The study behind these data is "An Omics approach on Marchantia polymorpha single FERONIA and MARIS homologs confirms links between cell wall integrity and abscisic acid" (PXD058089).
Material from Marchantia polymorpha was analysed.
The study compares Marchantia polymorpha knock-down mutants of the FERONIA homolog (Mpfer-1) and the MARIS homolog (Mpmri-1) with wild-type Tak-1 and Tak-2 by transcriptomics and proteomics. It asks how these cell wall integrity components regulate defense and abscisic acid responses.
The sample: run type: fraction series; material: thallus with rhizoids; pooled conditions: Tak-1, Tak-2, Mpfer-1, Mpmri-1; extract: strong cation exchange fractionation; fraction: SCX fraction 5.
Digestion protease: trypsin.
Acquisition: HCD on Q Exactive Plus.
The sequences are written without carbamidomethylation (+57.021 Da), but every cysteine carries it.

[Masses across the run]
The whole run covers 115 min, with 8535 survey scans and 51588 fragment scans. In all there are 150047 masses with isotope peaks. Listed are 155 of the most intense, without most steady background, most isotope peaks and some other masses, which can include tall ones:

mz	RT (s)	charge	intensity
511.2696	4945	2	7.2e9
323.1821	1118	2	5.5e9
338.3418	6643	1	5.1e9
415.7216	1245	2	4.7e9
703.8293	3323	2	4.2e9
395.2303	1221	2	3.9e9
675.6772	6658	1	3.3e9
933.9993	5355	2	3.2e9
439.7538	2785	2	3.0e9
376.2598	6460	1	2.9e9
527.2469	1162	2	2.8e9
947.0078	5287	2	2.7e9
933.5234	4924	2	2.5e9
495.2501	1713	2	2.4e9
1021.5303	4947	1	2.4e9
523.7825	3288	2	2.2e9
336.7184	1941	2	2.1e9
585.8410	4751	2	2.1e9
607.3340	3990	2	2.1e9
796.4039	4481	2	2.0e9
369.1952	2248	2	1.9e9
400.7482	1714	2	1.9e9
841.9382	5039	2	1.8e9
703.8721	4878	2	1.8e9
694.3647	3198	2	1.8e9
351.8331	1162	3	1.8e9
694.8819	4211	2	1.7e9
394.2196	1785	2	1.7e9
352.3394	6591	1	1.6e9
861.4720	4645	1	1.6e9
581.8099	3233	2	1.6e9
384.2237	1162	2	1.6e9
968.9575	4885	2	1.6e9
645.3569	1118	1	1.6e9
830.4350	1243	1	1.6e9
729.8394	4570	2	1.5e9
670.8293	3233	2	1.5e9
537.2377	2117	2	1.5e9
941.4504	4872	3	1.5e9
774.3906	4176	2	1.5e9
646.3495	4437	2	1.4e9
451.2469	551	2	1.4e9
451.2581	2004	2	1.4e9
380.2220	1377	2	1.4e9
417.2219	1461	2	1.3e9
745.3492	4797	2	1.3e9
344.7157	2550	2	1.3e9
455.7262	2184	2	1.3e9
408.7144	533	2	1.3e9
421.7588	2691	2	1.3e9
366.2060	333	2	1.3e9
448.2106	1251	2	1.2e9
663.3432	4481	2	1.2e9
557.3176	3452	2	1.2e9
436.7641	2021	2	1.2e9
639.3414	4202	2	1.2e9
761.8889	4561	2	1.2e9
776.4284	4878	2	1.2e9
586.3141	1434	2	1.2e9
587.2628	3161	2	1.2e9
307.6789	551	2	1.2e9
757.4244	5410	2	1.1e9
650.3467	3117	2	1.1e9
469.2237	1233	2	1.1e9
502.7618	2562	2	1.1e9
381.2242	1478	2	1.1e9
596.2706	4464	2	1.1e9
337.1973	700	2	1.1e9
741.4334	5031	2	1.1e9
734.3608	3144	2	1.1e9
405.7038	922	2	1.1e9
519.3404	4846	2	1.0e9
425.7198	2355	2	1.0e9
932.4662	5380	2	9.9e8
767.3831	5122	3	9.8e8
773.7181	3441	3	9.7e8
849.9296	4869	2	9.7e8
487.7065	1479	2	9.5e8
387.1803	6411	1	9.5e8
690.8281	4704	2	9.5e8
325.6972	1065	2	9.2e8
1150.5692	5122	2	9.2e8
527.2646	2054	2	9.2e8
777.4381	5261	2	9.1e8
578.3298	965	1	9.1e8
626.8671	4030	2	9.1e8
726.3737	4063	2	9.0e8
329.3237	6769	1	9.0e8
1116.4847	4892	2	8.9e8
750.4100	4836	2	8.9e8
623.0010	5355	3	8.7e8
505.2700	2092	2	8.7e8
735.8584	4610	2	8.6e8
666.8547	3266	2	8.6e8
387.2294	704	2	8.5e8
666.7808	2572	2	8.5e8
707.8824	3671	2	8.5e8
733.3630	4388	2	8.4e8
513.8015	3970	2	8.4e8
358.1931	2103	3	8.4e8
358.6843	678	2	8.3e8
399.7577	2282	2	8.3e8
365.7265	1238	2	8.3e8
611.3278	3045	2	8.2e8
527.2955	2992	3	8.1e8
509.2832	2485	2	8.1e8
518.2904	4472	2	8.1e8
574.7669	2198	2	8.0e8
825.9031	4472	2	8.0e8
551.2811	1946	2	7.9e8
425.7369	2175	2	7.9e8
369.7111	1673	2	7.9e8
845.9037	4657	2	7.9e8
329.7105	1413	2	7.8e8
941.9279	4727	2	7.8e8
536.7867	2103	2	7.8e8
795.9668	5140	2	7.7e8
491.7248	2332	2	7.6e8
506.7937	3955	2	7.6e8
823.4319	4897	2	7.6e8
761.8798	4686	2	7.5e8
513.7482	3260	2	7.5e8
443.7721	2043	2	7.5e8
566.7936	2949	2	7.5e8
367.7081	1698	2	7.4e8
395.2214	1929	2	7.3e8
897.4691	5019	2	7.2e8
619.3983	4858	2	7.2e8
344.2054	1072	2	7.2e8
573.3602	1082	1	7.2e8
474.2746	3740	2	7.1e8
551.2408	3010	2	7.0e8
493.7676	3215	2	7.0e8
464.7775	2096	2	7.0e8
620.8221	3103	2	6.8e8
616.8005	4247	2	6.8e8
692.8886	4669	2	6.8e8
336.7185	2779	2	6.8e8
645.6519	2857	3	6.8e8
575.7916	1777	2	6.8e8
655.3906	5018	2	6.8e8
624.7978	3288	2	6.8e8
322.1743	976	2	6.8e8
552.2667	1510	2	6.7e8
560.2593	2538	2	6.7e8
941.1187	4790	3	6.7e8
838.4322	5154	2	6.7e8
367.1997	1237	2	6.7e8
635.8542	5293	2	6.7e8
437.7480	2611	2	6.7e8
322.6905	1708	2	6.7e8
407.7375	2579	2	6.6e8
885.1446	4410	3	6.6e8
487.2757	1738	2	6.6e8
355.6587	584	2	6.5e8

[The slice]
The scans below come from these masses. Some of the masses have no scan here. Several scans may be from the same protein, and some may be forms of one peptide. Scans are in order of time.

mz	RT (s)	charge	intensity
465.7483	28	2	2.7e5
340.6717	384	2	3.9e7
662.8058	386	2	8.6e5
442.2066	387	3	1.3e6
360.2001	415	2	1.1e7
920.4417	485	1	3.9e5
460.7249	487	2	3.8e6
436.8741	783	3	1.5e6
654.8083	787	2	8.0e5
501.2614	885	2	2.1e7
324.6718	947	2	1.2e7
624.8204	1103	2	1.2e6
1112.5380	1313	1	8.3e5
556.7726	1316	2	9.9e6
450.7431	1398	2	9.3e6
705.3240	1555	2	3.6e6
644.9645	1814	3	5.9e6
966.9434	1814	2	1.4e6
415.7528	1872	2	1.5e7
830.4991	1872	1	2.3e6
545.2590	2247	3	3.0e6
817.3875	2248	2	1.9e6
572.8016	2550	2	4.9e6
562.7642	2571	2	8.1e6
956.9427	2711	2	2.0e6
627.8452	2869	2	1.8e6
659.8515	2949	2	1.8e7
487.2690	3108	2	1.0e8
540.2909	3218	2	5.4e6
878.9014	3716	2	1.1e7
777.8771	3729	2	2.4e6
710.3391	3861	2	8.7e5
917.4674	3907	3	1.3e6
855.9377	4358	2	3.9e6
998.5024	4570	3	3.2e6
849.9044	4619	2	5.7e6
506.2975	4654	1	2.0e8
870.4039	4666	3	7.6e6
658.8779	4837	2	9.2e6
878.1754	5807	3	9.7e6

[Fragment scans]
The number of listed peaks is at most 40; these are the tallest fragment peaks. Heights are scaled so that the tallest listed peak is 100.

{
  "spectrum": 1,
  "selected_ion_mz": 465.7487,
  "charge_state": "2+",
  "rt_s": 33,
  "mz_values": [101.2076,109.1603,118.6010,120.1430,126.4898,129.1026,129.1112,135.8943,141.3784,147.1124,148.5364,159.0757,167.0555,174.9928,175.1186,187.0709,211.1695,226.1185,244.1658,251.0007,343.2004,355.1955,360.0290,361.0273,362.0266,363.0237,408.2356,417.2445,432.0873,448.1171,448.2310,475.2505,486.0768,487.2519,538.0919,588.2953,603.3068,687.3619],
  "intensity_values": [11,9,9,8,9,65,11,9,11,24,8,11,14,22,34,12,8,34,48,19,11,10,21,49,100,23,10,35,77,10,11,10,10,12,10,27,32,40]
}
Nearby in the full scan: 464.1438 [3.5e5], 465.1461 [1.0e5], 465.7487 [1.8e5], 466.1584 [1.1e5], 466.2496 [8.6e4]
Putative peptide: DKVTNEPK
Confidence: 0.95
Protein: RRM domain-containing protein (AXG93_960s1100, A0A176VI03)
Assigned peaks: 129.10 = y(1)-H2O, 147.11 = y(1), 226.12 = b(2)-H2O, 244.17 = y(2), 343.20 = b(3), 355.20 = y(3)-H2O, 408.24 = y(7)^2, 487.25 = y(4), 588.30 = y(5), 687.36 = y(6)

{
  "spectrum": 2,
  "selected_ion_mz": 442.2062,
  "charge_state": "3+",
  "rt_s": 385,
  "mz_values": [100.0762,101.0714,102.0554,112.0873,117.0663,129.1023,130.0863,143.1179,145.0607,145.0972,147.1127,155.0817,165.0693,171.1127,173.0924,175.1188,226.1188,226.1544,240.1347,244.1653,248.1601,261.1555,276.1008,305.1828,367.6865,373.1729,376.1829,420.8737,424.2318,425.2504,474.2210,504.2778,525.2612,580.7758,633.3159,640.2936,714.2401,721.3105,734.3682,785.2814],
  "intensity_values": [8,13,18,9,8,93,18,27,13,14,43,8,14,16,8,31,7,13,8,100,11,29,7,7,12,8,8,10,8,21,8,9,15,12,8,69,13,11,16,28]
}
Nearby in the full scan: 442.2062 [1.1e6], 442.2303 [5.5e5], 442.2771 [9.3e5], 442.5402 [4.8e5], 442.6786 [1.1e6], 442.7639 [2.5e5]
Putative peptide: M(ox)QSDITEKDNK
Confidence: 0.99
Protein: Uncharacterized protein (MARPO_0042s0082, A0A2R6X1T4)
Assigned peaks: 101.07 = Imm-Q, 102.06 = Imm-E, 129.10 = y(1)-H2O, 130.09 = y(1)-NH3, 147.11 = y(1), 261.16 = y(2), 276.10 = b(2), 367.69 = y(6)^2, 373.17 = int(EKD), 376.18 = y(3), 420.87 = precursor-CH4SO^3, 424.23 = y(7)^2, 474.22 = int(TEKD), 504.28 = y(4), 525.26 = y(9)^2, 580.78 = y(10)-NH3^2, 633.32 = y(5), 734.37 = y(6)

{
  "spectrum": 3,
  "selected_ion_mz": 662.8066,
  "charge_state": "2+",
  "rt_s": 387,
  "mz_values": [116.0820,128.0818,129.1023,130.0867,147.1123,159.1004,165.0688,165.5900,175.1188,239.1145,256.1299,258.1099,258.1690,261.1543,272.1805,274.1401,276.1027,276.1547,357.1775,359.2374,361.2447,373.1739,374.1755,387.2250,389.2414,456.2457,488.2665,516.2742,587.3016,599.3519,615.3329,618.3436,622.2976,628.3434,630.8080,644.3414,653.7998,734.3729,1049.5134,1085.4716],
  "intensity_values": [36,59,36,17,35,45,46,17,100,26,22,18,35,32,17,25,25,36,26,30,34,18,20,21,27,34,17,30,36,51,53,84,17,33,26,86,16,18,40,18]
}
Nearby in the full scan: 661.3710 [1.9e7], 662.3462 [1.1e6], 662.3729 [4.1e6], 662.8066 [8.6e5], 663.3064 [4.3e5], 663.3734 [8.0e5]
The same neutral mass as scan 2, at another charge and at about the same time. The peaks in common include scan 2's b(2), y(1), y(2) and y(6).
Putative peptide: M(ox)QSDITEKDNK
Confidence: 0.90
Protein: Uncharacterized protein (MARPO_0042s0082, A0A2R6X1T4)
Assigned peaks: 129.10 = y(1)-H2O, 130.09 = y(1)-NH3, 147.11 = y(1), 261.15 = y(2), 276.10 = b(2), 630.81 = precursor-CH4SO^2, 653.80 = precursor-H2O^2, 734.37 = y(6), 1049.51 = y(9)

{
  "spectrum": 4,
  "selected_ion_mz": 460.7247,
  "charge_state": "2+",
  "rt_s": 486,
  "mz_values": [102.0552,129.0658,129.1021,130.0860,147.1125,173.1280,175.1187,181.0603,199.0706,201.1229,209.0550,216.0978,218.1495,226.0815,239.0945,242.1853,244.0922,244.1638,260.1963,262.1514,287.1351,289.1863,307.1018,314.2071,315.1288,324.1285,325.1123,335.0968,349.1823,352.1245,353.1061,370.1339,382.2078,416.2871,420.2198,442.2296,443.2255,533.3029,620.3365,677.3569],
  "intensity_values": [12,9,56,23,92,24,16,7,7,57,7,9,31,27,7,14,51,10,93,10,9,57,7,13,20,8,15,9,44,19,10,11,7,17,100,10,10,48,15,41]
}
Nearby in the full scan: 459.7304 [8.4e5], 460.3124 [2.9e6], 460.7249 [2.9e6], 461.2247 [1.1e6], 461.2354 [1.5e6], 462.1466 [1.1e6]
Putative peptide: ENGSLASSR
Confidence: 0.99
Protein: demethylphylloquinone reductase (Mp_3g24790, A0AAF6B4G7)
Assigned peaks: 102.06 = a(1), 175.12 = y(1), 216.10 = a(2), 226.08 = b(2)-H2O, 244.09 = b(2), 262.15 = y(2), 349.18 = y(3), 370.13 = b(4)-H2O, 420.22 = y(4), 533.30 = y(5), 620.34 = y(6), 677.36 = y(7)

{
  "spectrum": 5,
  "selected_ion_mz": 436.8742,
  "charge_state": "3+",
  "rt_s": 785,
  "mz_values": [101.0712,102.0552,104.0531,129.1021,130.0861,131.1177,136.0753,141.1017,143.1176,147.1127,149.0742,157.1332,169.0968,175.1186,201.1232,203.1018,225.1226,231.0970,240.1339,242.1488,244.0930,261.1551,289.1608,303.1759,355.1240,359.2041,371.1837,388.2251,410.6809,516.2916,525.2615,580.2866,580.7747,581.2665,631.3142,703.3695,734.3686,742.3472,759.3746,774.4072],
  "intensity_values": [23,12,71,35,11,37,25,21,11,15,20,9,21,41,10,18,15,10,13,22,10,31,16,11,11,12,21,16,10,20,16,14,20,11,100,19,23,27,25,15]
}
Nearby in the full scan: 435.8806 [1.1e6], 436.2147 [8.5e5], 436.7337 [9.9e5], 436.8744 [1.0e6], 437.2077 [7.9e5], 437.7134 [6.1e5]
Against scan 2, the neutral mass is about 16.00 Da lighter. Recurring here: that scan's y(1), y(2), y(6) and y(9)^2.
Putative peptide: MQSDITEKDNK
Confidence: 0.90
Protein: Uncharacterized protein (MARPO_0042s0082, A0A2R6X1T4)
Assigned peaks: 101.07 = Imm-Q, 102.06 = Imm-E, 104.05 = Imm-M, 129.10 = y(1)-H2O, 130.09 = y(1)-NH3, 147.11 = y(1), 261.16 = y(2), 525.26 = y(9)^2, 580.29 = y(10)-H2O^2, 580.77 = y(10)-NH3^2, 734.37 = y(6)

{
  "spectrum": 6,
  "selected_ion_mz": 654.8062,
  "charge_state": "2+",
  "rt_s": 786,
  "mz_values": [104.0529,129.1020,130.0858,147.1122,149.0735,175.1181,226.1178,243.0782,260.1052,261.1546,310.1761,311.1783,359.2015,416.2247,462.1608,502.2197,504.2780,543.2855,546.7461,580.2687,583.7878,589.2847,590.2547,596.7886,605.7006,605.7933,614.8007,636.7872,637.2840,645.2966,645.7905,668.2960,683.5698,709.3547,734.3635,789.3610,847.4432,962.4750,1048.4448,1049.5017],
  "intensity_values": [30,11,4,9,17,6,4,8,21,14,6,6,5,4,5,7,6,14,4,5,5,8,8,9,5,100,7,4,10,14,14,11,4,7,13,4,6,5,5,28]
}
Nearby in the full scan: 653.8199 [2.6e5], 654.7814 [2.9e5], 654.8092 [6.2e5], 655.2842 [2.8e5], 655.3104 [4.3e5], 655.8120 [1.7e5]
Same neutral mass as scan 5, at another charge and at about the same time. Recurring here: that scan's y(1), y(2) and y(6).
Putative peptide: MQSDITEKDNK
Confidence: 0.99
Protein: Uncharacterized protein (MARPO_0042s0082, A0A2R6X1T4)
Assigned peaks: 104.05 = Imm-M, 129.10 = y(1)-H2O, 130.09 = y(1)-NH3, 147.11 = y(1), 243.08 = b(2)-NH3, 260.11 = b(2), 261.15 = y(2), 462.16 = b(4), 504.28 = y(4), 589.28 = y(10)^2, 734.36 = y(6), 847.44 = y(7), 962.48 = y(8), 1048.44 = b(9), 1049.50 = y(9)

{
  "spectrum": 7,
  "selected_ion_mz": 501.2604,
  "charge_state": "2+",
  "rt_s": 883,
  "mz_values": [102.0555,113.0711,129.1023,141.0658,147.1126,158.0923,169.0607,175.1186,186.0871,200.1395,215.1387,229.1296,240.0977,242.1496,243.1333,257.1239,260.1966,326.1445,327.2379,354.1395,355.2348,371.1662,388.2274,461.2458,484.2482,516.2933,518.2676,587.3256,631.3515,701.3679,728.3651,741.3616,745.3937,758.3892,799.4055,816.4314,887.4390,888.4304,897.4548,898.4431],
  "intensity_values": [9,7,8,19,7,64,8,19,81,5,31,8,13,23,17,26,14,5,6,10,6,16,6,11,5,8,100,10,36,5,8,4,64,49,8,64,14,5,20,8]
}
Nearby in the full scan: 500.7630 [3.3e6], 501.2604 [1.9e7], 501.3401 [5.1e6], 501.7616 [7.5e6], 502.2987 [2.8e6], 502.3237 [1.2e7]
Putative peptide: NAANIGSQAR
Confidence: 0.99
Protein: Uncharacterized protein (MARPO_0042s0082, A0A2R6X1T4)
Assigned peaks: 158.09 = a(2), 169.06 = b(2)-NH3, 175.12 = y(1), 186.09 = b(2), 229.13 = a(3), 240.10 = b(3)-NH3, 257.12 = b(3), 354.14 = b(4)-NH3, 371.17 = b(4), 461.25 = y(4), 484.25 = b(5), 518.27 = y(5), 631.35 = y(6), 728.37 = y(7)-NH3, 745.39 = y(7), 799.41 = y(8)-NH3, 816.43 = y(8)

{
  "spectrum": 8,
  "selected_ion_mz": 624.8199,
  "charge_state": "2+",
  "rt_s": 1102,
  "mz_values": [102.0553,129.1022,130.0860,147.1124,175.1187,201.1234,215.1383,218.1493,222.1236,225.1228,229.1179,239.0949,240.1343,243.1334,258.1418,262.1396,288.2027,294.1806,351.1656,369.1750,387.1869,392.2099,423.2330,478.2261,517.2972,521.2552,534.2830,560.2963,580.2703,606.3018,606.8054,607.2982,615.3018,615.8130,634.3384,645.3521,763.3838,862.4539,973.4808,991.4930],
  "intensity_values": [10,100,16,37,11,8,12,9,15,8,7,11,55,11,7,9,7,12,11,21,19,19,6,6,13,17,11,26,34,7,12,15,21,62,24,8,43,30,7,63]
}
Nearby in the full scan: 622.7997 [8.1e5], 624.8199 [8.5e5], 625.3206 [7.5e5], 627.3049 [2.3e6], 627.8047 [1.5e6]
Putative peptide: EKEVELESSAK
Confidence: 0.99
Protein: Uncharacterized protein (MARPO_0042s0082, A0A2R6X1T4)
Assigned peaks: 102.06 = a(1), 129.10 = y(1)-H2O, 130.09 = y(1)-NH3, 147.11 = y(1), 201.12 = y(2)-NH3, 215.14 = int(EL-CO), 218.15 = y(2), 225.12 = int(EL-H2O), 229.12 = int(EV), 240.13 = b(2)-H2O, 243.13 = int(EL), 258.14 = b(2), 369.18 = b(3)-H2O, 387.19 = b(3), 392.21 = y(4), 521.26 = y(5), 560.30 = y(10)^2, 615.30 = b(5), 615.81 = precursor-H2O^2, 634.34 = y(6), 763.38 = y(7), 862.45 = y(8), 973.48 = y(9)-H2O, 991.49 = y(9)

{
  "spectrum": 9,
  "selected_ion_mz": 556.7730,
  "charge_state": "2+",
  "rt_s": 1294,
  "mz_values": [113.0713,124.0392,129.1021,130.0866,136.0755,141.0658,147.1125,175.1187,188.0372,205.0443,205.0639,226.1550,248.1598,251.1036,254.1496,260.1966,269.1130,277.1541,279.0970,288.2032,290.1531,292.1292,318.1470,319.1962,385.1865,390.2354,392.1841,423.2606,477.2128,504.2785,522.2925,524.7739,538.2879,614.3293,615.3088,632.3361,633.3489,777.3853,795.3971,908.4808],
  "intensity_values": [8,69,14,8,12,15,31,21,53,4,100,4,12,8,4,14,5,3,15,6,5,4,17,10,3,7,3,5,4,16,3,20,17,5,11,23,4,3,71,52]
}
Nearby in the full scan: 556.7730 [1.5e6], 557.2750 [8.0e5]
Putative peptide: GM(ox)IYQNAATK
Confidence: 0.99
Protein: Dirigent protein (Mp_3g24140, A0AAF6B485)
Assigned peaks: 129.10 = y(1)-H2O, 130.09 = y(1)-NH3, 136.08 = Imm-Y, 141.07 = b(2)-CH4SO, 147.11 = y(1), 205.06 = b(2), 248.16 = y(2), 254.15 = b(3)-CH4SO, 277.15 = int(IY), 290.15 = a(3), 292.13 = int(YQ), 318.15 = b(3), 319.20 = y(3), 390.24 = y(4), 504.28 = y(5), 524.77 = precursor-CH4SO^2, 614.33 = y(6)-H2O, 615.31 = y(6)-NH3, 632.34 = y(6), 777.39 = y(7)-H2O, 795.40 = y(7), 908.48 = y(8)

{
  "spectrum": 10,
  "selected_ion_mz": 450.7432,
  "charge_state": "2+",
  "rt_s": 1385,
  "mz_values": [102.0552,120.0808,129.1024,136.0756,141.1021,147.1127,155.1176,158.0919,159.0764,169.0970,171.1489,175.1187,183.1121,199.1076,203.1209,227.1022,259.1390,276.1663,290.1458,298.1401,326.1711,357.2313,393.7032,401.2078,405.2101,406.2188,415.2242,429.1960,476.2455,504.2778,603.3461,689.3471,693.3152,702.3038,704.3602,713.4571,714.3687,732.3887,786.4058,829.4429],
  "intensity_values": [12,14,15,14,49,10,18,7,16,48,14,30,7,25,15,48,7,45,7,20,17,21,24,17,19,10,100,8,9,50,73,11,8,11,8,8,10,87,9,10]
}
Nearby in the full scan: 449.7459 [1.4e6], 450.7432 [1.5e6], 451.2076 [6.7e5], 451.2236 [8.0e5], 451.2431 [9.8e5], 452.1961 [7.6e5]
Putative peptide: APEVVETR
Confidence: 0.99
Protein: non-specific serine/threonine protein kinase (Mp_1g21280, A0AAF6ASL2)
Assigned peaks: 102.06 = Imm-E, 141.10 = a(2), 158.09 = y(1)-NH3, 169.10 = b(2), 175.12 = y(1), 199.11 = int(PE-CO), 227.10 = int(PE), 259.14 = y(2)-NH3, 276.17 = y(2), 298.14 = b(3), 326.17 = int(PEV), 405.21 = y(3), 406.22 = y(7)-H2O^2, 415.22 = y(7)^2, 504.28 = y(4), 603.35 = y(5), 732.39 = y(6), 829.44 = y(7)

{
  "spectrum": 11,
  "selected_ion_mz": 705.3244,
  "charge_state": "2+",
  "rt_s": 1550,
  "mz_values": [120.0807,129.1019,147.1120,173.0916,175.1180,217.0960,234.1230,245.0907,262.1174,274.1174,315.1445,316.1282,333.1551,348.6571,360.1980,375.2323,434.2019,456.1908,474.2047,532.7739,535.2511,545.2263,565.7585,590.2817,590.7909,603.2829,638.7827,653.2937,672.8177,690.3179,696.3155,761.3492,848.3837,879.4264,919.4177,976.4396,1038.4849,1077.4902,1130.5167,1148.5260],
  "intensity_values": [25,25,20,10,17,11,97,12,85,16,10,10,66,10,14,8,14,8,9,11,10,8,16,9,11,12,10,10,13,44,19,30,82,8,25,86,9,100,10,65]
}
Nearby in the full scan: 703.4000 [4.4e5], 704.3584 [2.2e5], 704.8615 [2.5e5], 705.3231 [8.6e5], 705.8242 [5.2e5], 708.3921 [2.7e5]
Putative peptide: NFATGASASNEGQR
Confidence: 0.99
Protein: CUE domain-containing protein (AXG93_1420s1070, A0A176VWQ8)
Assigned peaks: 120.08 = Imm-F, 173.09 = int(AT), 175.12 = y(1), 234.12 = a(2), 245.09 = b(2)-NH3, 262.12 = b(2), 315.14 = b(3)-H2O, 316.13 = b(3)-NH3, 333.16 = b(3), 360.20 = y(3), 434.20 = b(4), 565.76 = y(12)-H2O^2, 603.28 = y(5), 690.32 = y(6), 696.32 = precursor-H2O^2, 761.35 = y(7), 848.38 = y(8), 919.42 = y(9), 976.44 = y(10), 1077.49 = y(11), 1130.52 = y(12)-H2O, 1148.53 = y(12)

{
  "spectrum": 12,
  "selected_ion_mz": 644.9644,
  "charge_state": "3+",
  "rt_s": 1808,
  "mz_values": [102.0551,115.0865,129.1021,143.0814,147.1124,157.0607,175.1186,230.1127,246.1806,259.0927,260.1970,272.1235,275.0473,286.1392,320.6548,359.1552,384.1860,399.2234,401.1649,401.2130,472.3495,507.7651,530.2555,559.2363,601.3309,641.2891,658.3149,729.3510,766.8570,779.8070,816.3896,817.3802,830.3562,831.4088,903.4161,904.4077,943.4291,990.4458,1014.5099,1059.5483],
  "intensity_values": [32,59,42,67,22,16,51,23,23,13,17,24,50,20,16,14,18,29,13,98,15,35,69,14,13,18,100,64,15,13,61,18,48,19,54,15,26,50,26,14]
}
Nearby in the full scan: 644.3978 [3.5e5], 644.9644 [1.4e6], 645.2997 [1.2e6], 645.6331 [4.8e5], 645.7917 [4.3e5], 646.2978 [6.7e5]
Putative peptide: AAEEGKDELSSSAQEPER
Confidence: 0.99
Protein: non-specific serine/threonine protein kinase (Mp_1g21280, A0AAF6ASL2)
Assigned peaks: 102.06 = Imm-E, 115.09 = a(2), 143.08 = b(2), 175.12 = y(1), 259.09 = int(EE), 272.12 = b(3), 320.65 = y(5)-H2O^2, 384.19 = y(3)-NH3, 401.16 = b(4), 401.21 = y(3), 530.26 = y(4), 641.29 = y(5)-NH3, 658.31 = y(5), 729.35 = y(6), 766.86 = y(14)^2, 816.39 = y(7), 830.36 = b(8), 903.42 = y(8), 943.43 = b(9), 990.45 = y(9)

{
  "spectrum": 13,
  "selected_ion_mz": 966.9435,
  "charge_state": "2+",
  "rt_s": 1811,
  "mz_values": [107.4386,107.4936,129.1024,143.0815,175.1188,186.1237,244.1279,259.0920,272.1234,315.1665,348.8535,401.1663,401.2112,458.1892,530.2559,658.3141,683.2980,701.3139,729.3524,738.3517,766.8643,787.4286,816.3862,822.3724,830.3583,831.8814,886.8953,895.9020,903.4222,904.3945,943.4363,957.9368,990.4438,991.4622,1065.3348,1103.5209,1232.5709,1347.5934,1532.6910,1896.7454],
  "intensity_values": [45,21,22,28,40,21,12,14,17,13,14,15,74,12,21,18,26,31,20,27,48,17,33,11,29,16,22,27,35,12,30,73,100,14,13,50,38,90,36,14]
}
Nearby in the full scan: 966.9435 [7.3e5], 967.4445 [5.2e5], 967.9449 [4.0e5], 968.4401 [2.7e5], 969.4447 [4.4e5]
The same neutral mass as scan 12, in a different charge state and at about the same time. Recurring here: that scan's y(3), y(4), y(5), y(6), y(7), y(8), y(9) and y(14)^2.
Putative peptide: AAEEGKDELSSSAQEPER
Confidence: 0.99
Protein: non-specific serine/threonine protein kinase (Mp_1g21280, A0AAF6ASL2)
Assigned peaks: 143.08 = b(2), 175.12 = y(1), 186.12 = int(GK), 244.13 = a(3), 259.09 = int(EE), 272.12 = b(3), 315.17 = int(EGK), 401.17 = b(4), 401.21 = y(3), 458.19 = b(5), 530.26 = y(4), 658.31 = y(5), 683.30 = b(7)-H2O, 701.31 = b(7), 729.35 = y(6), 738.35 = y(13)^2, 766.86 = y(14)^2, 816.39 = y(7), 822.37 = y(15)-H2O^2, 830.36 = b(8), 886.90 = y(16)-H2O^2, 895.90 = y(16)^2, 903.42 = y(8), 943.44 = b(9), 957.94 = precursor-H2O^2, 990.44 = y(9), 1103.52 = y(10), 1232.57 = y(11), 1347.59 = y(12), 1532.69 = b(15)

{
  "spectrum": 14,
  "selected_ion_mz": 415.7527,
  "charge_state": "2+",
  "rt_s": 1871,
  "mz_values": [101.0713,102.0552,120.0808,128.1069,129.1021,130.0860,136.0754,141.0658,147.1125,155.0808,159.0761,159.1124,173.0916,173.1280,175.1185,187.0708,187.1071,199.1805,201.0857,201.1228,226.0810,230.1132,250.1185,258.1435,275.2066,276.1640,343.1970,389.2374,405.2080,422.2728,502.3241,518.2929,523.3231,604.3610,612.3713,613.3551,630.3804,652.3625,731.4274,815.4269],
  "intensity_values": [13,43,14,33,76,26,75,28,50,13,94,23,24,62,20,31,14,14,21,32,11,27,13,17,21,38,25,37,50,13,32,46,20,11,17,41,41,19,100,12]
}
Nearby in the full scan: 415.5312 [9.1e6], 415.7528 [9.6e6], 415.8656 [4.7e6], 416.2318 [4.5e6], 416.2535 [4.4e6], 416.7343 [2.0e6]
Putative peptide: VTQLLEK
Confidence: 0.90
Protein: Uncharacterized protein (MARPO_0042s0082, A0A2R6X1T4)
Assigned peaks: 101.07 = Imm-Q, 102.06 = Imm-E, 129.10 = y(1)-H2O, 130.09 = y(1)-NH3, 147.11 = y(1), 173.13 = a(2), 201.12 = b(2), 258.14 = y(2)-H2O, 343.20 = int(TQL), 389.24 = y(3), 502.32 = y(4), 612.37 = y(5)-H2O, 613.36 = y(5)-NH3, 630.38 = y(5), 731.43 = y(6)
Further peaks fit a co-eluting peptide: DAENYETFKK, charge 3, m/z 415.53; its peaks: 187.07 = b(2), 275.21 = y(2), 422.27 = y(3), 523.32 = y(4), 652.36 = y(5), 815.43 = y(6)

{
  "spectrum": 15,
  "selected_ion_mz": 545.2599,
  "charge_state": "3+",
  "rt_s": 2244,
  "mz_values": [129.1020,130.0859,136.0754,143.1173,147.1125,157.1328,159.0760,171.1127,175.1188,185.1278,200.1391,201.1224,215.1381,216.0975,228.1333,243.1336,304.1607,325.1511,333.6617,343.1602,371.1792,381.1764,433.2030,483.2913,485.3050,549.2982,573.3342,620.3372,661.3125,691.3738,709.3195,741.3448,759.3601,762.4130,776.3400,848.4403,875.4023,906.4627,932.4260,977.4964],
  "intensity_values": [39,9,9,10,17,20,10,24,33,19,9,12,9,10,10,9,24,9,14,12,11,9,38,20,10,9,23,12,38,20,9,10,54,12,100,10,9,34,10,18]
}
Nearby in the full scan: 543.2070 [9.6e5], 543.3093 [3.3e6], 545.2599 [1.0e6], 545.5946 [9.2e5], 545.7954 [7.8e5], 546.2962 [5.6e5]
Putative peptide: KQDVGSSGVDDLEER
Confidence: 0.99
Protein: Uncharacterized protein (Mp_5g06990, A0AAF6BFS2)
Assigned peaks: 175.12 = y(1), 215.14 = int(LE-CO), 243.13 = int(LE), 304.16 = y(2), 343.16 = b(7)-NH3^2, 371.18 = b(8)-H2O^2, 433.20 = y(3), 661.31 = y(5), 741.34 = b(8)-H2O, 759.36 = b(8), 776.34 = y(6), 875.40 = y(7), 932.43 = y(8)
Further peaks fit a co-eluting peptide: IAGSAAATATTR, charge 2, m/z 545.80; its peaks: 185.13 = b(2), 549.30 = y(5), 620.34 = y(6), 691.37 = y(7), 762.41 = y(8), 906.46 = y(10), 977.50 = y(11)

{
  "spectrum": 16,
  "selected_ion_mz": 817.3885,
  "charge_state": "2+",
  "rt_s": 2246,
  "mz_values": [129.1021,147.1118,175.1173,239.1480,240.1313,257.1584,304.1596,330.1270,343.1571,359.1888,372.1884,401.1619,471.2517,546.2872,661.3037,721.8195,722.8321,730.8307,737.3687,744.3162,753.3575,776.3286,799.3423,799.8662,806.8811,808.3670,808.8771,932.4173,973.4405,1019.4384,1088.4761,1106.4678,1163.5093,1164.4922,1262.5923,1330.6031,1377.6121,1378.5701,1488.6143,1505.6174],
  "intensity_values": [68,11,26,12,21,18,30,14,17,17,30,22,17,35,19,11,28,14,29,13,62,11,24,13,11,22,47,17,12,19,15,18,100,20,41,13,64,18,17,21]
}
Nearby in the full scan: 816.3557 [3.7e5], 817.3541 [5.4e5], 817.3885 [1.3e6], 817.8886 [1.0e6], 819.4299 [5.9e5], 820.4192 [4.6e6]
The same neutral mass as scan 15, in a different charge state and at about the same time. Recurring here: scan 15's y(1), y(2), y(5), y(6) and y(8).
Putative peptide: KQDVGSSGVDDLEER
Confidence: 0.99
Protein: Uncharacterized protein (Mp_5g06990, A0AAF6BFS2)
Assigned peaks: 175.12 = y(1), 239.15 = b(2)-H2O, 240.13 = b(2)-NH3, 257.16 = b(2), 304.16 = y(2), 330.13 = int(VDD), 343.16 = b(7)-NH3^2, 372.19 = b(3), 471.25 = b(4), 546.29 = y(4), 661.30 = y(5), 721.82 = b(14)-NH3^2, 744.32 = y(14)-H2O^2, 776.33 = y(6), 808.37 = precursor-H2O^2, 808.88 = precursor-NH3^2, 932.42 = y(8), 973.44 = b(10), 1019.44 = y(9), 1088.48 = b(11), 1106.47 = y(10), 1163.51 = y(11), 1262.59 = y(12), 1330.60 = b(13), 1377.61 = y(13), 1488.61 = y(14)-NH3

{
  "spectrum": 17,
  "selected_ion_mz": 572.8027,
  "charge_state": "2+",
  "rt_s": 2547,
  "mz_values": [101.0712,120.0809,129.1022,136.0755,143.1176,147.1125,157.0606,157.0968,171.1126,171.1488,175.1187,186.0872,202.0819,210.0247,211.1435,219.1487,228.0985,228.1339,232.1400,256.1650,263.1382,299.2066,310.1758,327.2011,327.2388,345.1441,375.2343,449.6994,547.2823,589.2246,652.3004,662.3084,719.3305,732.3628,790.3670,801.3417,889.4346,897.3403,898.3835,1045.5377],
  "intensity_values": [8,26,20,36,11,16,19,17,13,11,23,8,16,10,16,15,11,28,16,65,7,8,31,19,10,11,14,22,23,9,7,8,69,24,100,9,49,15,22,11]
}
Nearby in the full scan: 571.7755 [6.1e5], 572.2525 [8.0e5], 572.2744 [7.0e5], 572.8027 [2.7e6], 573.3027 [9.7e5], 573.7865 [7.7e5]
Putative peptide: VGVVAGDGDLSR
Confidence: 0.99
Protein: CUE domain-containing protein (AXG93_1420s1070, A0A176VWQ8)
Assigned peaks: 129.10 = a(2), 143.12 = int(VA-CO), 157.10 = b(2), 171.11 = int(VA), 175.12 = y(1), 228.13 = int(VAG), 256.17 = b(3), 327.20 = int(GVVA), 375.23 = y(3), 547.28 = y(5), 662.31 = y(6), 719.33 = y(7), 790.37 = y(8), 889.43 = y(9)

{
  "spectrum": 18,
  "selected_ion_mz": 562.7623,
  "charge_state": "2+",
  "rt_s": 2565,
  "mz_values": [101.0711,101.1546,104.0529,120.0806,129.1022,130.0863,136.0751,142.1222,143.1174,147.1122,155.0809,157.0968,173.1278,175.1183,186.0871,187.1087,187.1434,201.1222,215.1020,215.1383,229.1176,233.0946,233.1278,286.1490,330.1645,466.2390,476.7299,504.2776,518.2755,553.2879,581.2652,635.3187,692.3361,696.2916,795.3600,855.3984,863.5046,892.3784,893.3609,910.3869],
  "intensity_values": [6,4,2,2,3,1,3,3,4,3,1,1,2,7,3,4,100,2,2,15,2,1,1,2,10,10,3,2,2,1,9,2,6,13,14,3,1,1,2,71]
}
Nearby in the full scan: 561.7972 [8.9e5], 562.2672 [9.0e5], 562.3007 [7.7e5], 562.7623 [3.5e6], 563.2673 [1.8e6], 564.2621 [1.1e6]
Putative peptide: TIDVDDYQR
Confidence: 0.99
Protein: Uncharacterized protein (MARPO_0042s0082, A0A2R6X1T4)
Assigned peaks: 101.07 = Imm-Q, 136.08 = Imm-Y, 175.12 = y(1), 187.11 = int(DV-CO), 187.14 = a(2), 201.12 = int(ID-CO), 215.10 = int(DV), 215.14 = b(2), 229.12 = int(ID), 286.15 = y(2)-NH3, 330.16 = b(3), 466.24 = y(3), 581.27 = y(4), 696.29 = y(5), 795.36 = y(6), 892.38 = y(7)-H2O, 893.36 = y(7)-NH3, 910.39 = y(7)
Further peaks fit a co-eluting peptide: GGGPYGMEVTR, charge 2, m/z 562.26; its peaks: 504.28 = y(4), 635.32 = y(5), 692.34 = y(6), 855.40 = y(7)

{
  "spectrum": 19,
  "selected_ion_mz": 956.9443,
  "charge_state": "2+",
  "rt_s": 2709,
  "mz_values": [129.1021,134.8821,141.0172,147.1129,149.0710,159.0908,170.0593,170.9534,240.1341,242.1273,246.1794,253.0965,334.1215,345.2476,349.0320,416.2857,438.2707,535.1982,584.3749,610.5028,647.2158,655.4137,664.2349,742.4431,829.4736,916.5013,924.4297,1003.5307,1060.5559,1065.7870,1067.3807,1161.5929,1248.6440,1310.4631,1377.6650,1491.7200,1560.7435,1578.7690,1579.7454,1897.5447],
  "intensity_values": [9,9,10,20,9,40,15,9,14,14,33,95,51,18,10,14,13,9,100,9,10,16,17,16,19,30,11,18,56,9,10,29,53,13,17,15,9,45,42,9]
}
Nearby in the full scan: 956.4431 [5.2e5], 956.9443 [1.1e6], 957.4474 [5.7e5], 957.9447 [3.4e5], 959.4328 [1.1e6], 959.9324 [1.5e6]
Putative peptide: WM(ox)SNESTGSSSSAPAAVVK as its M+1 isotope
Confidence: 0.90
Lower-ranked matches: W(ox)MSNESTGSSSSAPAAVVK as its M+1 isotope 0.05
These differ only in where the modification sits.
Protein: CUE domain-containing protein (AXG93_1420s1070, A0A176VWQ8)
Assigned peaks for the leading candidate: 129.10 = y(1)-H2O, 147.11 = y(1), 159.09 = Imm-W, 240.13 = int(APA), 246.18 = y(2), 334.12 = b(2), 345.25 = y(3), 416.29 = y(4), 438.27 = int(PAAVV), 535.20 = b(4), 584.37 = y(6), 647.22 = b(5)-NH3, 655.41 = y(7), 664.23 = b(5), 742.44 = y(8), 829.47 = y(9), 916.50 = y(10), 1003.53 = y(11), 1060.56 = y(12), 1161.59 = y(13), 1248.64 = y(14), 1310.46 = b(13)-H2O, 1377.67 = y(15), 1491.72 = y(16), 1560.74 = y(17)-H2O, 1578.77 = y(17)

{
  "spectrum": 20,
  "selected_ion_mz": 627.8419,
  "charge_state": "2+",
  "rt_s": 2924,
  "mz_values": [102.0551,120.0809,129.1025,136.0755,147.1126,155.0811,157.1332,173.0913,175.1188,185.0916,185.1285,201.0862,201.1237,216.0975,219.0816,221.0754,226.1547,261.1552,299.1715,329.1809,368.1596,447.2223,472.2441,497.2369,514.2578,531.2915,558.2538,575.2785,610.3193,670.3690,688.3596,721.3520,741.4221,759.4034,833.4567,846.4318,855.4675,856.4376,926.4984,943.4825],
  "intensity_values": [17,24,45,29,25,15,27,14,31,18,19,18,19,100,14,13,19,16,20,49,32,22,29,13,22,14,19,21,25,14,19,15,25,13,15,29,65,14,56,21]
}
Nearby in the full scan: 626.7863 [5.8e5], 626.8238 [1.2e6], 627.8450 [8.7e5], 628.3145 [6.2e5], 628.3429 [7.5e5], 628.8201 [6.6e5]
Putative peptide: TNLANIPPASTR
Confidence: 0.90
Protein: Uncharacterized protein (MARPO_0042s0082, A0A2R6X1T4)
Assigned peaks: 175.12 = y(1), 216.10 = b(2), 299.17 = int(NLA), 329.18 = b(3), 497.24 = b(5)-NH3, 514.26 = b(5), 531.29 = y(5), 610.32 = b(6)-NH3, 741.42 = y(7), 855.47 = y(8), 926.50 = y(9)

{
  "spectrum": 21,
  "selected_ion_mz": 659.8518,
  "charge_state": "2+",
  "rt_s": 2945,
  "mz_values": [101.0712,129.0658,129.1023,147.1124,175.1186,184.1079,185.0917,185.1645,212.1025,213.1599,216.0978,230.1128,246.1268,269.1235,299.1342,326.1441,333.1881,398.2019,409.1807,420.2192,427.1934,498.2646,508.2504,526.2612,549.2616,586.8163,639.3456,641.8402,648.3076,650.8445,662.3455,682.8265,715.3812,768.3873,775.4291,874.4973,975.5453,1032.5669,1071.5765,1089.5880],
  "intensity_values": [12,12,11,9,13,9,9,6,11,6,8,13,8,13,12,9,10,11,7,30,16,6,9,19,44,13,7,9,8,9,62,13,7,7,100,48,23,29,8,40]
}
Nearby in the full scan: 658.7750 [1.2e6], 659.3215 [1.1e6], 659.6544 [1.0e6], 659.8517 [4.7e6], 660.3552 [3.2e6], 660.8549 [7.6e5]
Putative peptide: GATGGTVLLESGTR
Confidence: 0.99
Protein: demethylphylloquinone reductase (Mp_3g24790, A0AAF6B4G7)
Assigned peaks: 101.07 = a(2), 129.07 = b(2), 175.12 = y(1), 185.16 = int(VL-CO), 212.10 = b(3)-H2O, 213.16 = int(VL), 216.10 = int(TGG), 230.11 = b(3), 269.12 = b(4)-H2O, 326.14 = b(5)-H2O, 333.19 = y(3), 420.22 = y(4), 427.19 = b(6)-H2O, 526.26 = b(7)-H2O, 549.26 = y(5), 586.82 = y(12)-H2O^2, 639.35 = b(8)-H2O, 650.84 = precursor-H2O^2, 662.35 = y(6), 775.43 = y(7), 874.50 = y(8), 975.55 = y(9), 1032.57 = y(10), 1071.58 = y(11)-H2O, 1089.59 = y(11)

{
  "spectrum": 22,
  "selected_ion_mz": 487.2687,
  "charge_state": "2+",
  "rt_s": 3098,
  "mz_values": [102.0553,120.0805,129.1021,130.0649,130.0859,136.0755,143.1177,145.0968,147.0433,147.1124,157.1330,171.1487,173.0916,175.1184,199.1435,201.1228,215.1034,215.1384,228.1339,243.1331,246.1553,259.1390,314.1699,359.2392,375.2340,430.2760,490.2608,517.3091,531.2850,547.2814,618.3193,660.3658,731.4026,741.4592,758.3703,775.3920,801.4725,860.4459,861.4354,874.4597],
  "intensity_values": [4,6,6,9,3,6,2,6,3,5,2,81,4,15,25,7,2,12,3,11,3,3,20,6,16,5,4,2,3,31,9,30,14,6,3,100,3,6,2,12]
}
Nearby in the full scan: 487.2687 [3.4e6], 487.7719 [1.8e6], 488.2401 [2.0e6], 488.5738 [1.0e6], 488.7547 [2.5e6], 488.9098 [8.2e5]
Putative peptide: VVDLGDVTR
Confidence: 0.99
Protein: Uncharacterized protein (MARPO_0042s0082, A0A2R6X1T4)
Assigned peaks: 171.15 = a(2), 175.12 = y(1), 199.14 = b(2), 201.12 = int(VT), 215.10 = int(VD), 259.14 = y(2)-NH3, 314.17 = b(3), 375.23 = y(3), 490.26 = y(4), 547.28 = y(5), 660.37 = y(6), 758.37 = y(7)-NH3, 775.39 = y(7), 874.46 = y(8)

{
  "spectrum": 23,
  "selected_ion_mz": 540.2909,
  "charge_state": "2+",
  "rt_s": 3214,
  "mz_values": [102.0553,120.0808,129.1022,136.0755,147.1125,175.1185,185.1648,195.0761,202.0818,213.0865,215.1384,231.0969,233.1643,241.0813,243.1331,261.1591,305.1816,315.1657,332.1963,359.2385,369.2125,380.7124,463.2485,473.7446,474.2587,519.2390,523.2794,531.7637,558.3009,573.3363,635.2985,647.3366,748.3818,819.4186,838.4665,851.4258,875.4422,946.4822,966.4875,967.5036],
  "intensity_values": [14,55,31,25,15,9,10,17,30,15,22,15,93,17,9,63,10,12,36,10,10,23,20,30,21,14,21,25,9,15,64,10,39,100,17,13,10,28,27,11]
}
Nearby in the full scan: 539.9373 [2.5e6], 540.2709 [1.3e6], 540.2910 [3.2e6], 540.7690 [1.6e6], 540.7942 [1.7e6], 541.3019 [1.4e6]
Putative peptide: IFAIGDSAGTK
Confidence: 0.99
Protein: demethylphylloquinone reductase (Mp_3g24790, A0AAF6B4G7)
Assigned peaks: 120.08 = Imm-F, 129.10 = y(1)-H2O, 147.11 = y(1), 233.16 = a(2), 261.16 = b(2), 305.18 = y(3), 332.20 = b(3), 463.25 = y(5), 635.30 = y(7), 748.38 = y(8), 819.42 = y(9), 966.49 = y(10)

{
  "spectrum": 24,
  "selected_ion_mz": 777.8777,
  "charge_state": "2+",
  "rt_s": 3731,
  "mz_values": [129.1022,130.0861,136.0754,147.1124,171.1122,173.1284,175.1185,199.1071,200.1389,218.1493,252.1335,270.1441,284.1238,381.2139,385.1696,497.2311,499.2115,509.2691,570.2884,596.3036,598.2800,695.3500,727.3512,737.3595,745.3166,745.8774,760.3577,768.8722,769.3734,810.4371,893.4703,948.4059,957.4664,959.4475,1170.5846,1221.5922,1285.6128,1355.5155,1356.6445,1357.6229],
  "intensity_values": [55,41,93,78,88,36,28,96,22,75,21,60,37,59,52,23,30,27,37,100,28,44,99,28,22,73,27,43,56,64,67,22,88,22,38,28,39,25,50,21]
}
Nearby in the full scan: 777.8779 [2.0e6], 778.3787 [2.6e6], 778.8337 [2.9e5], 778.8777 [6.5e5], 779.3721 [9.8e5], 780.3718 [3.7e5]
Putative peptide: TPADNVM(ox)TISQYAK
Confidence: 0.99
Protein: AB hydrolase-1 domain-containing protein (AXG93_1658s1050, A0A176WL56)
Assigned peaks: 129.10 = y(1)-H2O, 130.09 = y(1)-NH3, 136.08 = Imm-Y, 147.11 = y(1), 171.11 = a(2), 199.11 = b(2), 200.14 = y(2)-H2O, 218.15 = y(2), 252.13 = b(3)-H2O, 270.14 = b(3), 284.12 = int(PAD), 381.21 = y(3), 385.17 = b(4), 497.23 = int(PADNV), 499.21 = b(5), 509.27 = y(4), 570.29 = a(6), 596.30 = y(5), 598.28 = b(6), 695.35 = y(13)-CH4SO^2, 727.35 = y(13)^2, 745.32 = b(7), 745.88 = precursor-CH4SO^2, 768.87 = precursor-H2O^2, 769.37 = precursor-H2O^2 13C, 810.44 = y(7), 893.47 = y(8)-CH4SO, 957.47 = y(8), 959.45 = b(9), 1170.58 = y(10), 1285.61 = y(11), 1356.64 = y(12)

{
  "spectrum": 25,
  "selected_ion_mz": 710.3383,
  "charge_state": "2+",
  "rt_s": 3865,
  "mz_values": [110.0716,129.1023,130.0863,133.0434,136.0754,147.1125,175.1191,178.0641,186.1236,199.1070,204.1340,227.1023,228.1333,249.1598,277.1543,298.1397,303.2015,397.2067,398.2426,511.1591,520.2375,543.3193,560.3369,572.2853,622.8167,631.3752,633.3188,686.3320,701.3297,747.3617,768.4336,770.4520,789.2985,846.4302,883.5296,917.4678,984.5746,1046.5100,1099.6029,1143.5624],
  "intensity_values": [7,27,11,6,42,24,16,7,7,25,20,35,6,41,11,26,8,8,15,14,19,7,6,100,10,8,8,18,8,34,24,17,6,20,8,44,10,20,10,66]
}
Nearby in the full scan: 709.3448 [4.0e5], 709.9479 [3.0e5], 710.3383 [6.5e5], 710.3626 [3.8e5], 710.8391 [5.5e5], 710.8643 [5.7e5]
Putative peptide: CCDTIQVLTGPR
Confidence: 0.90
Protein: CUE domain-containing protein (AXG93_1420s1070, A0A176VWQ8)
Assigned peaks: 133.04 = a(1), 175.12 = y(1), 543.32 = y(5), 701.33 = precursor-H2O^2, 770.45 = y(7), 883.53 = y(8), 984.57 = y(9), 1099.60 = y(10)
Further peaks fit a co-eluting peptide: IYPEAVNITEDR, charge 2, m/z 710.36; its peaks: 277.15 = b(2), 633.32 = y(5), 747.36 = y(6), 846.43 = y(7), 917.47 = y(8), 1046.51 = y(9), 1143.56 = y(10)

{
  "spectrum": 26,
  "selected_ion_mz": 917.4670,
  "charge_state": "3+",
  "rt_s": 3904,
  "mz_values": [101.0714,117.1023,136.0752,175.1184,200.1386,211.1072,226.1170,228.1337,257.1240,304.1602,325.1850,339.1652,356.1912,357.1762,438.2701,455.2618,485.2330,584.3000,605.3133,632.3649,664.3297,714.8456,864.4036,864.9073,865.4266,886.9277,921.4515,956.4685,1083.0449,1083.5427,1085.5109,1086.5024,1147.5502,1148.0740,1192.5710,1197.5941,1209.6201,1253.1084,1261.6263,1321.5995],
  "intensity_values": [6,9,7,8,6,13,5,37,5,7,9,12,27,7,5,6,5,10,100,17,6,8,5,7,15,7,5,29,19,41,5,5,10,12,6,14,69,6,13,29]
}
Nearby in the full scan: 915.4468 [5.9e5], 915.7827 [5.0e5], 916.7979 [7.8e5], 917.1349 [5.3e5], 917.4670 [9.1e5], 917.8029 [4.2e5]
Putative peptide: VQQVEPQVISAGTSDPPPRTDIEER as its M+2 isotope
Confidence: 0.50
Lower-ranked matches: VQQVEPQ(deam)VISAGTSDPPPRTDIEER as its M+1 isotope 0.40
Deamidation and a 13C precursor both add about 1 Da.
Protein: Uncharacterized protein (MARPO_0042s0082, A0A2R6X1T4)
Assigned peaks for the leading candidate: 101.07 = Imm-Q, 175.12 = y(1), 200.14 = a(2), 211.11 = b(2)-NH3, 226.12 = int(PQ), 228.13 = b(2), 257.12 = int(QQ), 304.16 = y(2), 325.19 = int(PQV), 339.17 = b(3)-NH3, 356.19 = b(3), 357.18 = int(QVE), 438.27 = int(PQVI), 455.26 = b(4), 485.23 = int(QQVE), 584.30 = b(5), 605.31 = y(10)^2, 664.33 = b(6)-NH3, 864.40 = y(16)^2, 864.91 = y(16)^2 13C, 1083.04 = y(20)^2, 1083.54 = y(20)^2 13C, 1209.62 = y(10)

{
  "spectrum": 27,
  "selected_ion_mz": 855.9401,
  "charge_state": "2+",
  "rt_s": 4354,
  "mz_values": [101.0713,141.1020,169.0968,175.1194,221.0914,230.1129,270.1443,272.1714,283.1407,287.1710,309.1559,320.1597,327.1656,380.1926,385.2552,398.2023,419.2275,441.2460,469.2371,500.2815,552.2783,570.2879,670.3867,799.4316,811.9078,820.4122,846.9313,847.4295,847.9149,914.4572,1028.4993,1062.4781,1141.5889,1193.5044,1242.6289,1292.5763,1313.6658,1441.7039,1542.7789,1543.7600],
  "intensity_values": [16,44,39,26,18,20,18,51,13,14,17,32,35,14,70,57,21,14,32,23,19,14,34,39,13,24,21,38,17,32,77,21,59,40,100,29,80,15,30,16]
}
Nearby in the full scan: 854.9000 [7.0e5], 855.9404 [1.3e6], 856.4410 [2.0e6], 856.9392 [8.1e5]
Putative peptide: APTQATLNDEGIDLPR
Confidence: 0.99
Protein: non-specific serine/threonine protein kinase (Mp_1g21280, A0AAF6ASL2)
Assigned peaks: 101.07 = Imm-Q, 141.10 = a(2), 169.10 = b(2), 175.12 = y(1), 230.11 = int(TQ), 270.14 = b(3), 272.17 = y(2), 309.16 = int(PTQ-H2O), 327.17 = int(PTQ), 380.19 = b(4)-H2O, 385.26 = y(3), 398.20 = b(4), 441.25 = a(5), 469.24 = b(5), 500.28 = y(4), 552.28 = b(6)-H2O, 570.29 = b(6), 670.39 = y(6), 799.43 = y(7), 811.91 = y(15)-NH3^2, 820.41 = y(15)^2, 846.93 = precursor-H2O^2, 847.43 = precursor-NH3^2, 914.46 = y(8), 1028.50 = y(9), 1141.59 = y(10), 1242.63 = y(11), 1313.67 = y(12), 1542.78 = y(14)

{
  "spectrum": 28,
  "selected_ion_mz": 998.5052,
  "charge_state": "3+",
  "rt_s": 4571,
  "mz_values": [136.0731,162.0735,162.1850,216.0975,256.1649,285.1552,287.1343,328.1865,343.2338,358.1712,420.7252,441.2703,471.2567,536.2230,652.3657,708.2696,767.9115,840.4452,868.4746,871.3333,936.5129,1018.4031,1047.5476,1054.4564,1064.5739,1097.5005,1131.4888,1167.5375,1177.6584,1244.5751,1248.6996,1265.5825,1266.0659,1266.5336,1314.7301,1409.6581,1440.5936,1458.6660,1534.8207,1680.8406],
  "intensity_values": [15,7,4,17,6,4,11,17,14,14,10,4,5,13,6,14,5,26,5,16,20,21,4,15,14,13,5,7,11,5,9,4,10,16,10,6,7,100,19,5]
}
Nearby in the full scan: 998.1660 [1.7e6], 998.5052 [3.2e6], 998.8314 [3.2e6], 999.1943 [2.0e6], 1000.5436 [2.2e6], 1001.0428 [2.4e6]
Putative peptide: not identified

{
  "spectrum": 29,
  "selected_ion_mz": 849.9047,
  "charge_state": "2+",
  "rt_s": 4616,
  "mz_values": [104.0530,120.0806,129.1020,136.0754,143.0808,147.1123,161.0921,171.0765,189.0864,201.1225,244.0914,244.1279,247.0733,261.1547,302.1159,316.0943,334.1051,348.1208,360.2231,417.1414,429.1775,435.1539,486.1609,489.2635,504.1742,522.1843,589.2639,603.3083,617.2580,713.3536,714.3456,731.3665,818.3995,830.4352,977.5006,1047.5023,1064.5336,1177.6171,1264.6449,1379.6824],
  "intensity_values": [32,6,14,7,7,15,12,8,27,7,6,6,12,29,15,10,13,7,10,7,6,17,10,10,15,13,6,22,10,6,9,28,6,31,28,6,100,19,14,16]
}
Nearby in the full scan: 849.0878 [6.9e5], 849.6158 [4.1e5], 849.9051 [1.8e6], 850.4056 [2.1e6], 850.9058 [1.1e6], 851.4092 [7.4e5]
Putative peptide: STMDSISFVQNEVNK
Confidence: 0.99
Protein: demethylphylloquinone reductase (Mp_3g24790, A0AAF6B4G7)
Assigned peaks: 104.05 = Imm-M, 120.08 = Imm-F, 129.10 = y(1)-H2O, 147.11 = y(1), 161.09 = a(2), 171.08 = b(2)-H2O, 189.09 = b(2), 201.12 = int(SI), 244.09 = int(NE), 244.13 = y(2)-NH3, 247.07 = int(MD), 261.15 = y(2), 302.12 = b(3)-H2O, 316.09 = int(MDS-H2O), 334.11 = int(MDS), 348.12 = int(TMD), 360.22 = y(3), 417.14 = b(4)-H2O, 435.15 = b(4), 489.26 = y(4), 504.17 = b(5)-H2O, 522.18 = b(5), 603.31 = y(5), 617.26 = b(6)-H2O, 713.35 = y(6)-H2O, 714.35 = y(6)-NH3, 731.37 = y(6), 830.44 = y(7), 977.50 = y(8), 1047.50 = y(9)-NH3, 1064.53 = y(9), 1177.62 = y(10), 1264.64 = y(11), 1379.68 = y(12)

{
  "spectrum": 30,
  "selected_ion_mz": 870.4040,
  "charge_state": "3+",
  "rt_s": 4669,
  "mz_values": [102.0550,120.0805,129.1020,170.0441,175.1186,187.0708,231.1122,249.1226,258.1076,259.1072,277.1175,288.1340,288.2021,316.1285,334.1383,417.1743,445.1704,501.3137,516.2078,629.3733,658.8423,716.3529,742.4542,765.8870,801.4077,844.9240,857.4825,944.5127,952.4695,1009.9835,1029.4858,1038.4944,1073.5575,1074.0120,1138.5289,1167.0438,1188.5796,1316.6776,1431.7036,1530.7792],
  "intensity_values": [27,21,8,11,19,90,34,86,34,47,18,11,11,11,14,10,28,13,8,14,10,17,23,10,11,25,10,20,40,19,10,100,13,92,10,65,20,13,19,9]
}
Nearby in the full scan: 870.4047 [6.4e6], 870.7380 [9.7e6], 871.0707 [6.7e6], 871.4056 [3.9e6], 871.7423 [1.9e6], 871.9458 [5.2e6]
Putative peptide: EFGEAGDSQSAVDKDESDLQNVIR
Confidence: 0.99
Protein: Uncharacterized protein (MARPO_0042s0082, A0A2R6X1T4)
Assigned peaks: 102.06 = a(1), 120.08 = Imm-F, 175.12 = y(1), 187.07 = int(GE), 249.12 = a(2), 258.11 = int(GEA), 259.11 = b(2)-H2O, 277.12 = b(2), 288.20 = y(2), 316.13 = b(3)-H2O, 334.14 = b(3), 445.17 = b(4)-H2O, 501.31 = y(4), 516.21 = b(5)-H2O, 629.37 = y(5), 658.84 = y(11)^2, 716.35 = y(12)^2, 742.45 = y(6), 765.89 = y(13)^2, 801.41 = y(14)^2, 844.92 = y(15)^2, 857.48 = y(7), 944.51 = y(8), 952.47 = y(17)^2, 1009.98 = y(18)^2, 1029.49 = y(19)-H2O^2, 1038.49 = y(19)^2, 1073.56 = y(9), 1074.01 = y(20)^2, 1138.53 = y(21)^2, 1167.04 = y(22)^2, 1188.58 = y(10), 1316.68 = y(11), 1431.70 = y(12), 1530.78 = y(13)

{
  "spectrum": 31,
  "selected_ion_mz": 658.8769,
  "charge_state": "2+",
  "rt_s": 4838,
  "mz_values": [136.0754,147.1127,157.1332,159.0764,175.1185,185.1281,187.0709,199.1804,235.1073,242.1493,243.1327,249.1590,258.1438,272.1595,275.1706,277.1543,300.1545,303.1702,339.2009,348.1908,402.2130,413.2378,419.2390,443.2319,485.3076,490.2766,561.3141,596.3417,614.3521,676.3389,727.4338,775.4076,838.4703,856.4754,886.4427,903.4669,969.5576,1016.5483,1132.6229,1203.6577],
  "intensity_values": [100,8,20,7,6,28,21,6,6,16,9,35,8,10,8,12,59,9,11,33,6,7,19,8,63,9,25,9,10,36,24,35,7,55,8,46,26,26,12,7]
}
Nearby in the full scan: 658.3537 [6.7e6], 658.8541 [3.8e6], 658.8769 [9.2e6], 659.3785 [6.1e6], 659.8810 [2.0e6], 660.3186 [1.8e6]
Putative peptide: LAYIELEPLQK
Confidence: 0.99
Protein: Uncharacterized protein (MARPO_0042s0082, A0A2R6X1T4)
Assigned peaks: 136.08 = Imm-Y, 147.11 = y(1), 157.13 = a(2), 185.13 = b(2), 235.11 = int(AY), 242.15 = int(LQ), 243.13 = int(IE), 249.16 = int(YI-CO), 258.14 = y(2)-NH3, 275.17 = y(2), 277.15 = int(YI), 339.20 = int(PLQ), 348.19 = b(3), 485.31 = y(4), 596.34 = y(5)-H2O, 614.35 = y(5), 727.43 = y(6), 838.47 = y(7)-H2O, 856.48 = y(7), 969.56 = y(8), 1132.62 = y(9), 1203.66 = y(10)

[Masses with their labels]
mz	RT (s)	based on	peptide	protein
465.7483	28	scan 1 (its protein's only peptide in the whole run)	DKVTNEPK	RRM domain-containing protein (A0A176VI03) (rests on one peptide)
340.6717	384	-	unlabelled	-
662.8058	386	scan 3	M(ox)QSDITEKDNK	Uncharacterized protein (A0A2R6X1T4)
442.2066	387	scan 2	M(ox)QSDITEKDNK	Uncharacterized protein (A0A2R6X1T4)
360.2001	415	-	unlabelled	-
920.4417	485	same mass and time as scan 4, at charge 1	ENGSLASSR	demethylphylloquinone reductase (A0AAF6B4G7)
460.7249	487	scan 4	ENGSLASSR	demethylphylloquinone reductase (A0AAF6B4G7)
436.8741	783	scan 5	MQSDITEKDNK	Uncharacterized protein (A0A2R6X1T4)
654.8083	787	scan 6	MQSDITEKDNK	Uncharacterized protein (A0A2R6X1T4)
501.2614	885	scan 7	NAANIGSQAR	Uncharacterized protein (A0A2R6X1T4)
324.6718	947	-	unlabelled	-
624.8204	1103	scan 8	EKEVELESSAK	Uncharacterized protein (A0A2R6X1T4)
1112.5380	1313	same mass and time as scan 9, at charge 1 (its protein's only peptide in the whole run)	GM(ox)IYQNAATK	Dirigent protein (A0AAF6B485) (rests on one peptide)
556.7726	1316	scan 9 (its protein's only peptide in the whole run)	GM(ox)IYQNAATK	Dirigent protein (A0AAF6B485) (rests on one peptide)
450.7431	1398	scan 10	APEVVETR	non-specific serine/threonine protein kinase (A0AAF6ASL2)
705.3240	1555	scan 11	NFATGASASNEGQR	CUE domain-containing protein (A0A176VWQ8)
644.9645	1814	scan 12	AAEEGKDELSSSAQEPER	non-specific serine/threonine protein kinase (A0AAF6ASL2)
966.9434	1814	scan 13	AAEEGKDELSSSAQEPER	non-specific serine/threonine protein kinase (A0AAF6ASL2)
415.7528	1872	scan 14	VTQLLEK	Uncharacterized protein (A0A2R6X1T4)
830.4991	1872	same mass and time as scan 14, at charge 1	VTQLLEK	Uncharacterized protein (A0A2R6X1T4)
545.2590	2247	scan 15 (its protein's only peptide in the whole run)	KQDVGSSGVDDLEER	Uncharacterized protein (A0AAF6BFS2) (rests on one peptide)
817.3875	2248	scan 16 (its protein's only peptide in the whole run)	KQDVGSSGVDDLEER	Uncharacterized protein (A0AAF6BFS2) (rests on one peptide)
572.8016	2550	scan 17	VGVVAGDGDLSR	CUE domain-containing protein (A0A176VWQ8)
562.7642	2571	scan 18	TIDVDDYQR	Uncharacterized protein (A0A2R6X1T4)
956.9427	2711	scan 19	WM(ox)SNESTGSSSSAPAAVVK as its M+1 isotope (site uncertain)	CUE domain-containing protein (A0A176VWQ8)
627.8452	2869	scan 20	TNLANIPPASTR	Uncharacterized protein (A0A2R6X1T4)
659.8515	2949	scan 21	GATGGTVLLESGTR	demethylphylloquinone reductase (A0AAF6B4G7)
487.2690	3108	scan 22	VVDLGDVTR	Uncharacterized protein (A0A2R6X1T4)
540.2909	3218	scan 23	IFAIGDSAGTK	demethylphylloquinone reductase (A0AAF6B4G7)
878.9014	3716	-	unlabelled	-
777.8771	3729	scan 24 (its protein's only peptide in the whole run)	TPADNVM(ox)TISQYAK	AB hydrolase-1 domain-containing protein (A0A176WL56) (rests on one peptide)
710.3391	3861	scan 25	CCDTIQVLTGPR	CUE domain-containing protein (A0A176VWQ8)
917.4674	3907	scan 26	VQQVEPQVISAGTSDPPPRTDIEER as its M+2 isotope (uncertain)	Uncharacterized protein (A0A2R6X1T4)
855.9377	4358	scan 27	APTQATLNDEGIDLPR	non-specific serine/threonine protein kinase (A0AAF6ASL2)
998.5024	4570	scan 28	unlabelled	-
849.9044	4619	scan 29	STMDSISFVQNEVNK	demethylphylloquinone reductase (A0AAF6B4G7)
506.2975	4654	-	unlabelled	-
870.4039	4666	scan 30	EFGEAGDSQSAVDKDESDLQNVIR	Uncharacterized protein (A0A2R6X1T4)
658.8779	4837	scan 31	LAYIELEPLQK	Uncharacterized protein (A0A2R6X1T4)
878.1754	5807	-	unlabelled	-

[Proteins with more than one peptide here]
- Scans 2, 3, 5, 6, 7, 8, 14, 18, 20, 22, 26, 30 and 31: 10 peptides of Uncharacterized protein (MARPO_0042s0082, A0A2R6X1T4). These scans cover residues 1190-1213, 1311-1321, 1325-1335, 1351-1357, 1360-1368, 1411-1421, 1582-1606, 1703-1714, 1747-1756 and 1998-2006 of its 2380 residues.
- Scans 4, 21, 23 and 29: 4 peptides of demethylphylloquinone reductase (Mp_3g24790, A0AAF6B4G7). These scans cover residues 189-211, 429-439 and 537-551 of its 556 residues.
- Scans 10, 12, 13 and 27: 3 peptides of non-specific serine/threonine protein kinase (Mp_1g21280, A0AAF6ASL2). These scans cover residues 323-340, 523-530 and 553-568 of its 692 residues.
- Scans 11, 17, 19 and 25: 4 peptides of CUE domain-containing protein (AXG93_1420s1070, A0A176VWQ8). These scans cover residues 37-55, 219-230, 324-335 and 911-924 of its 1119 residues.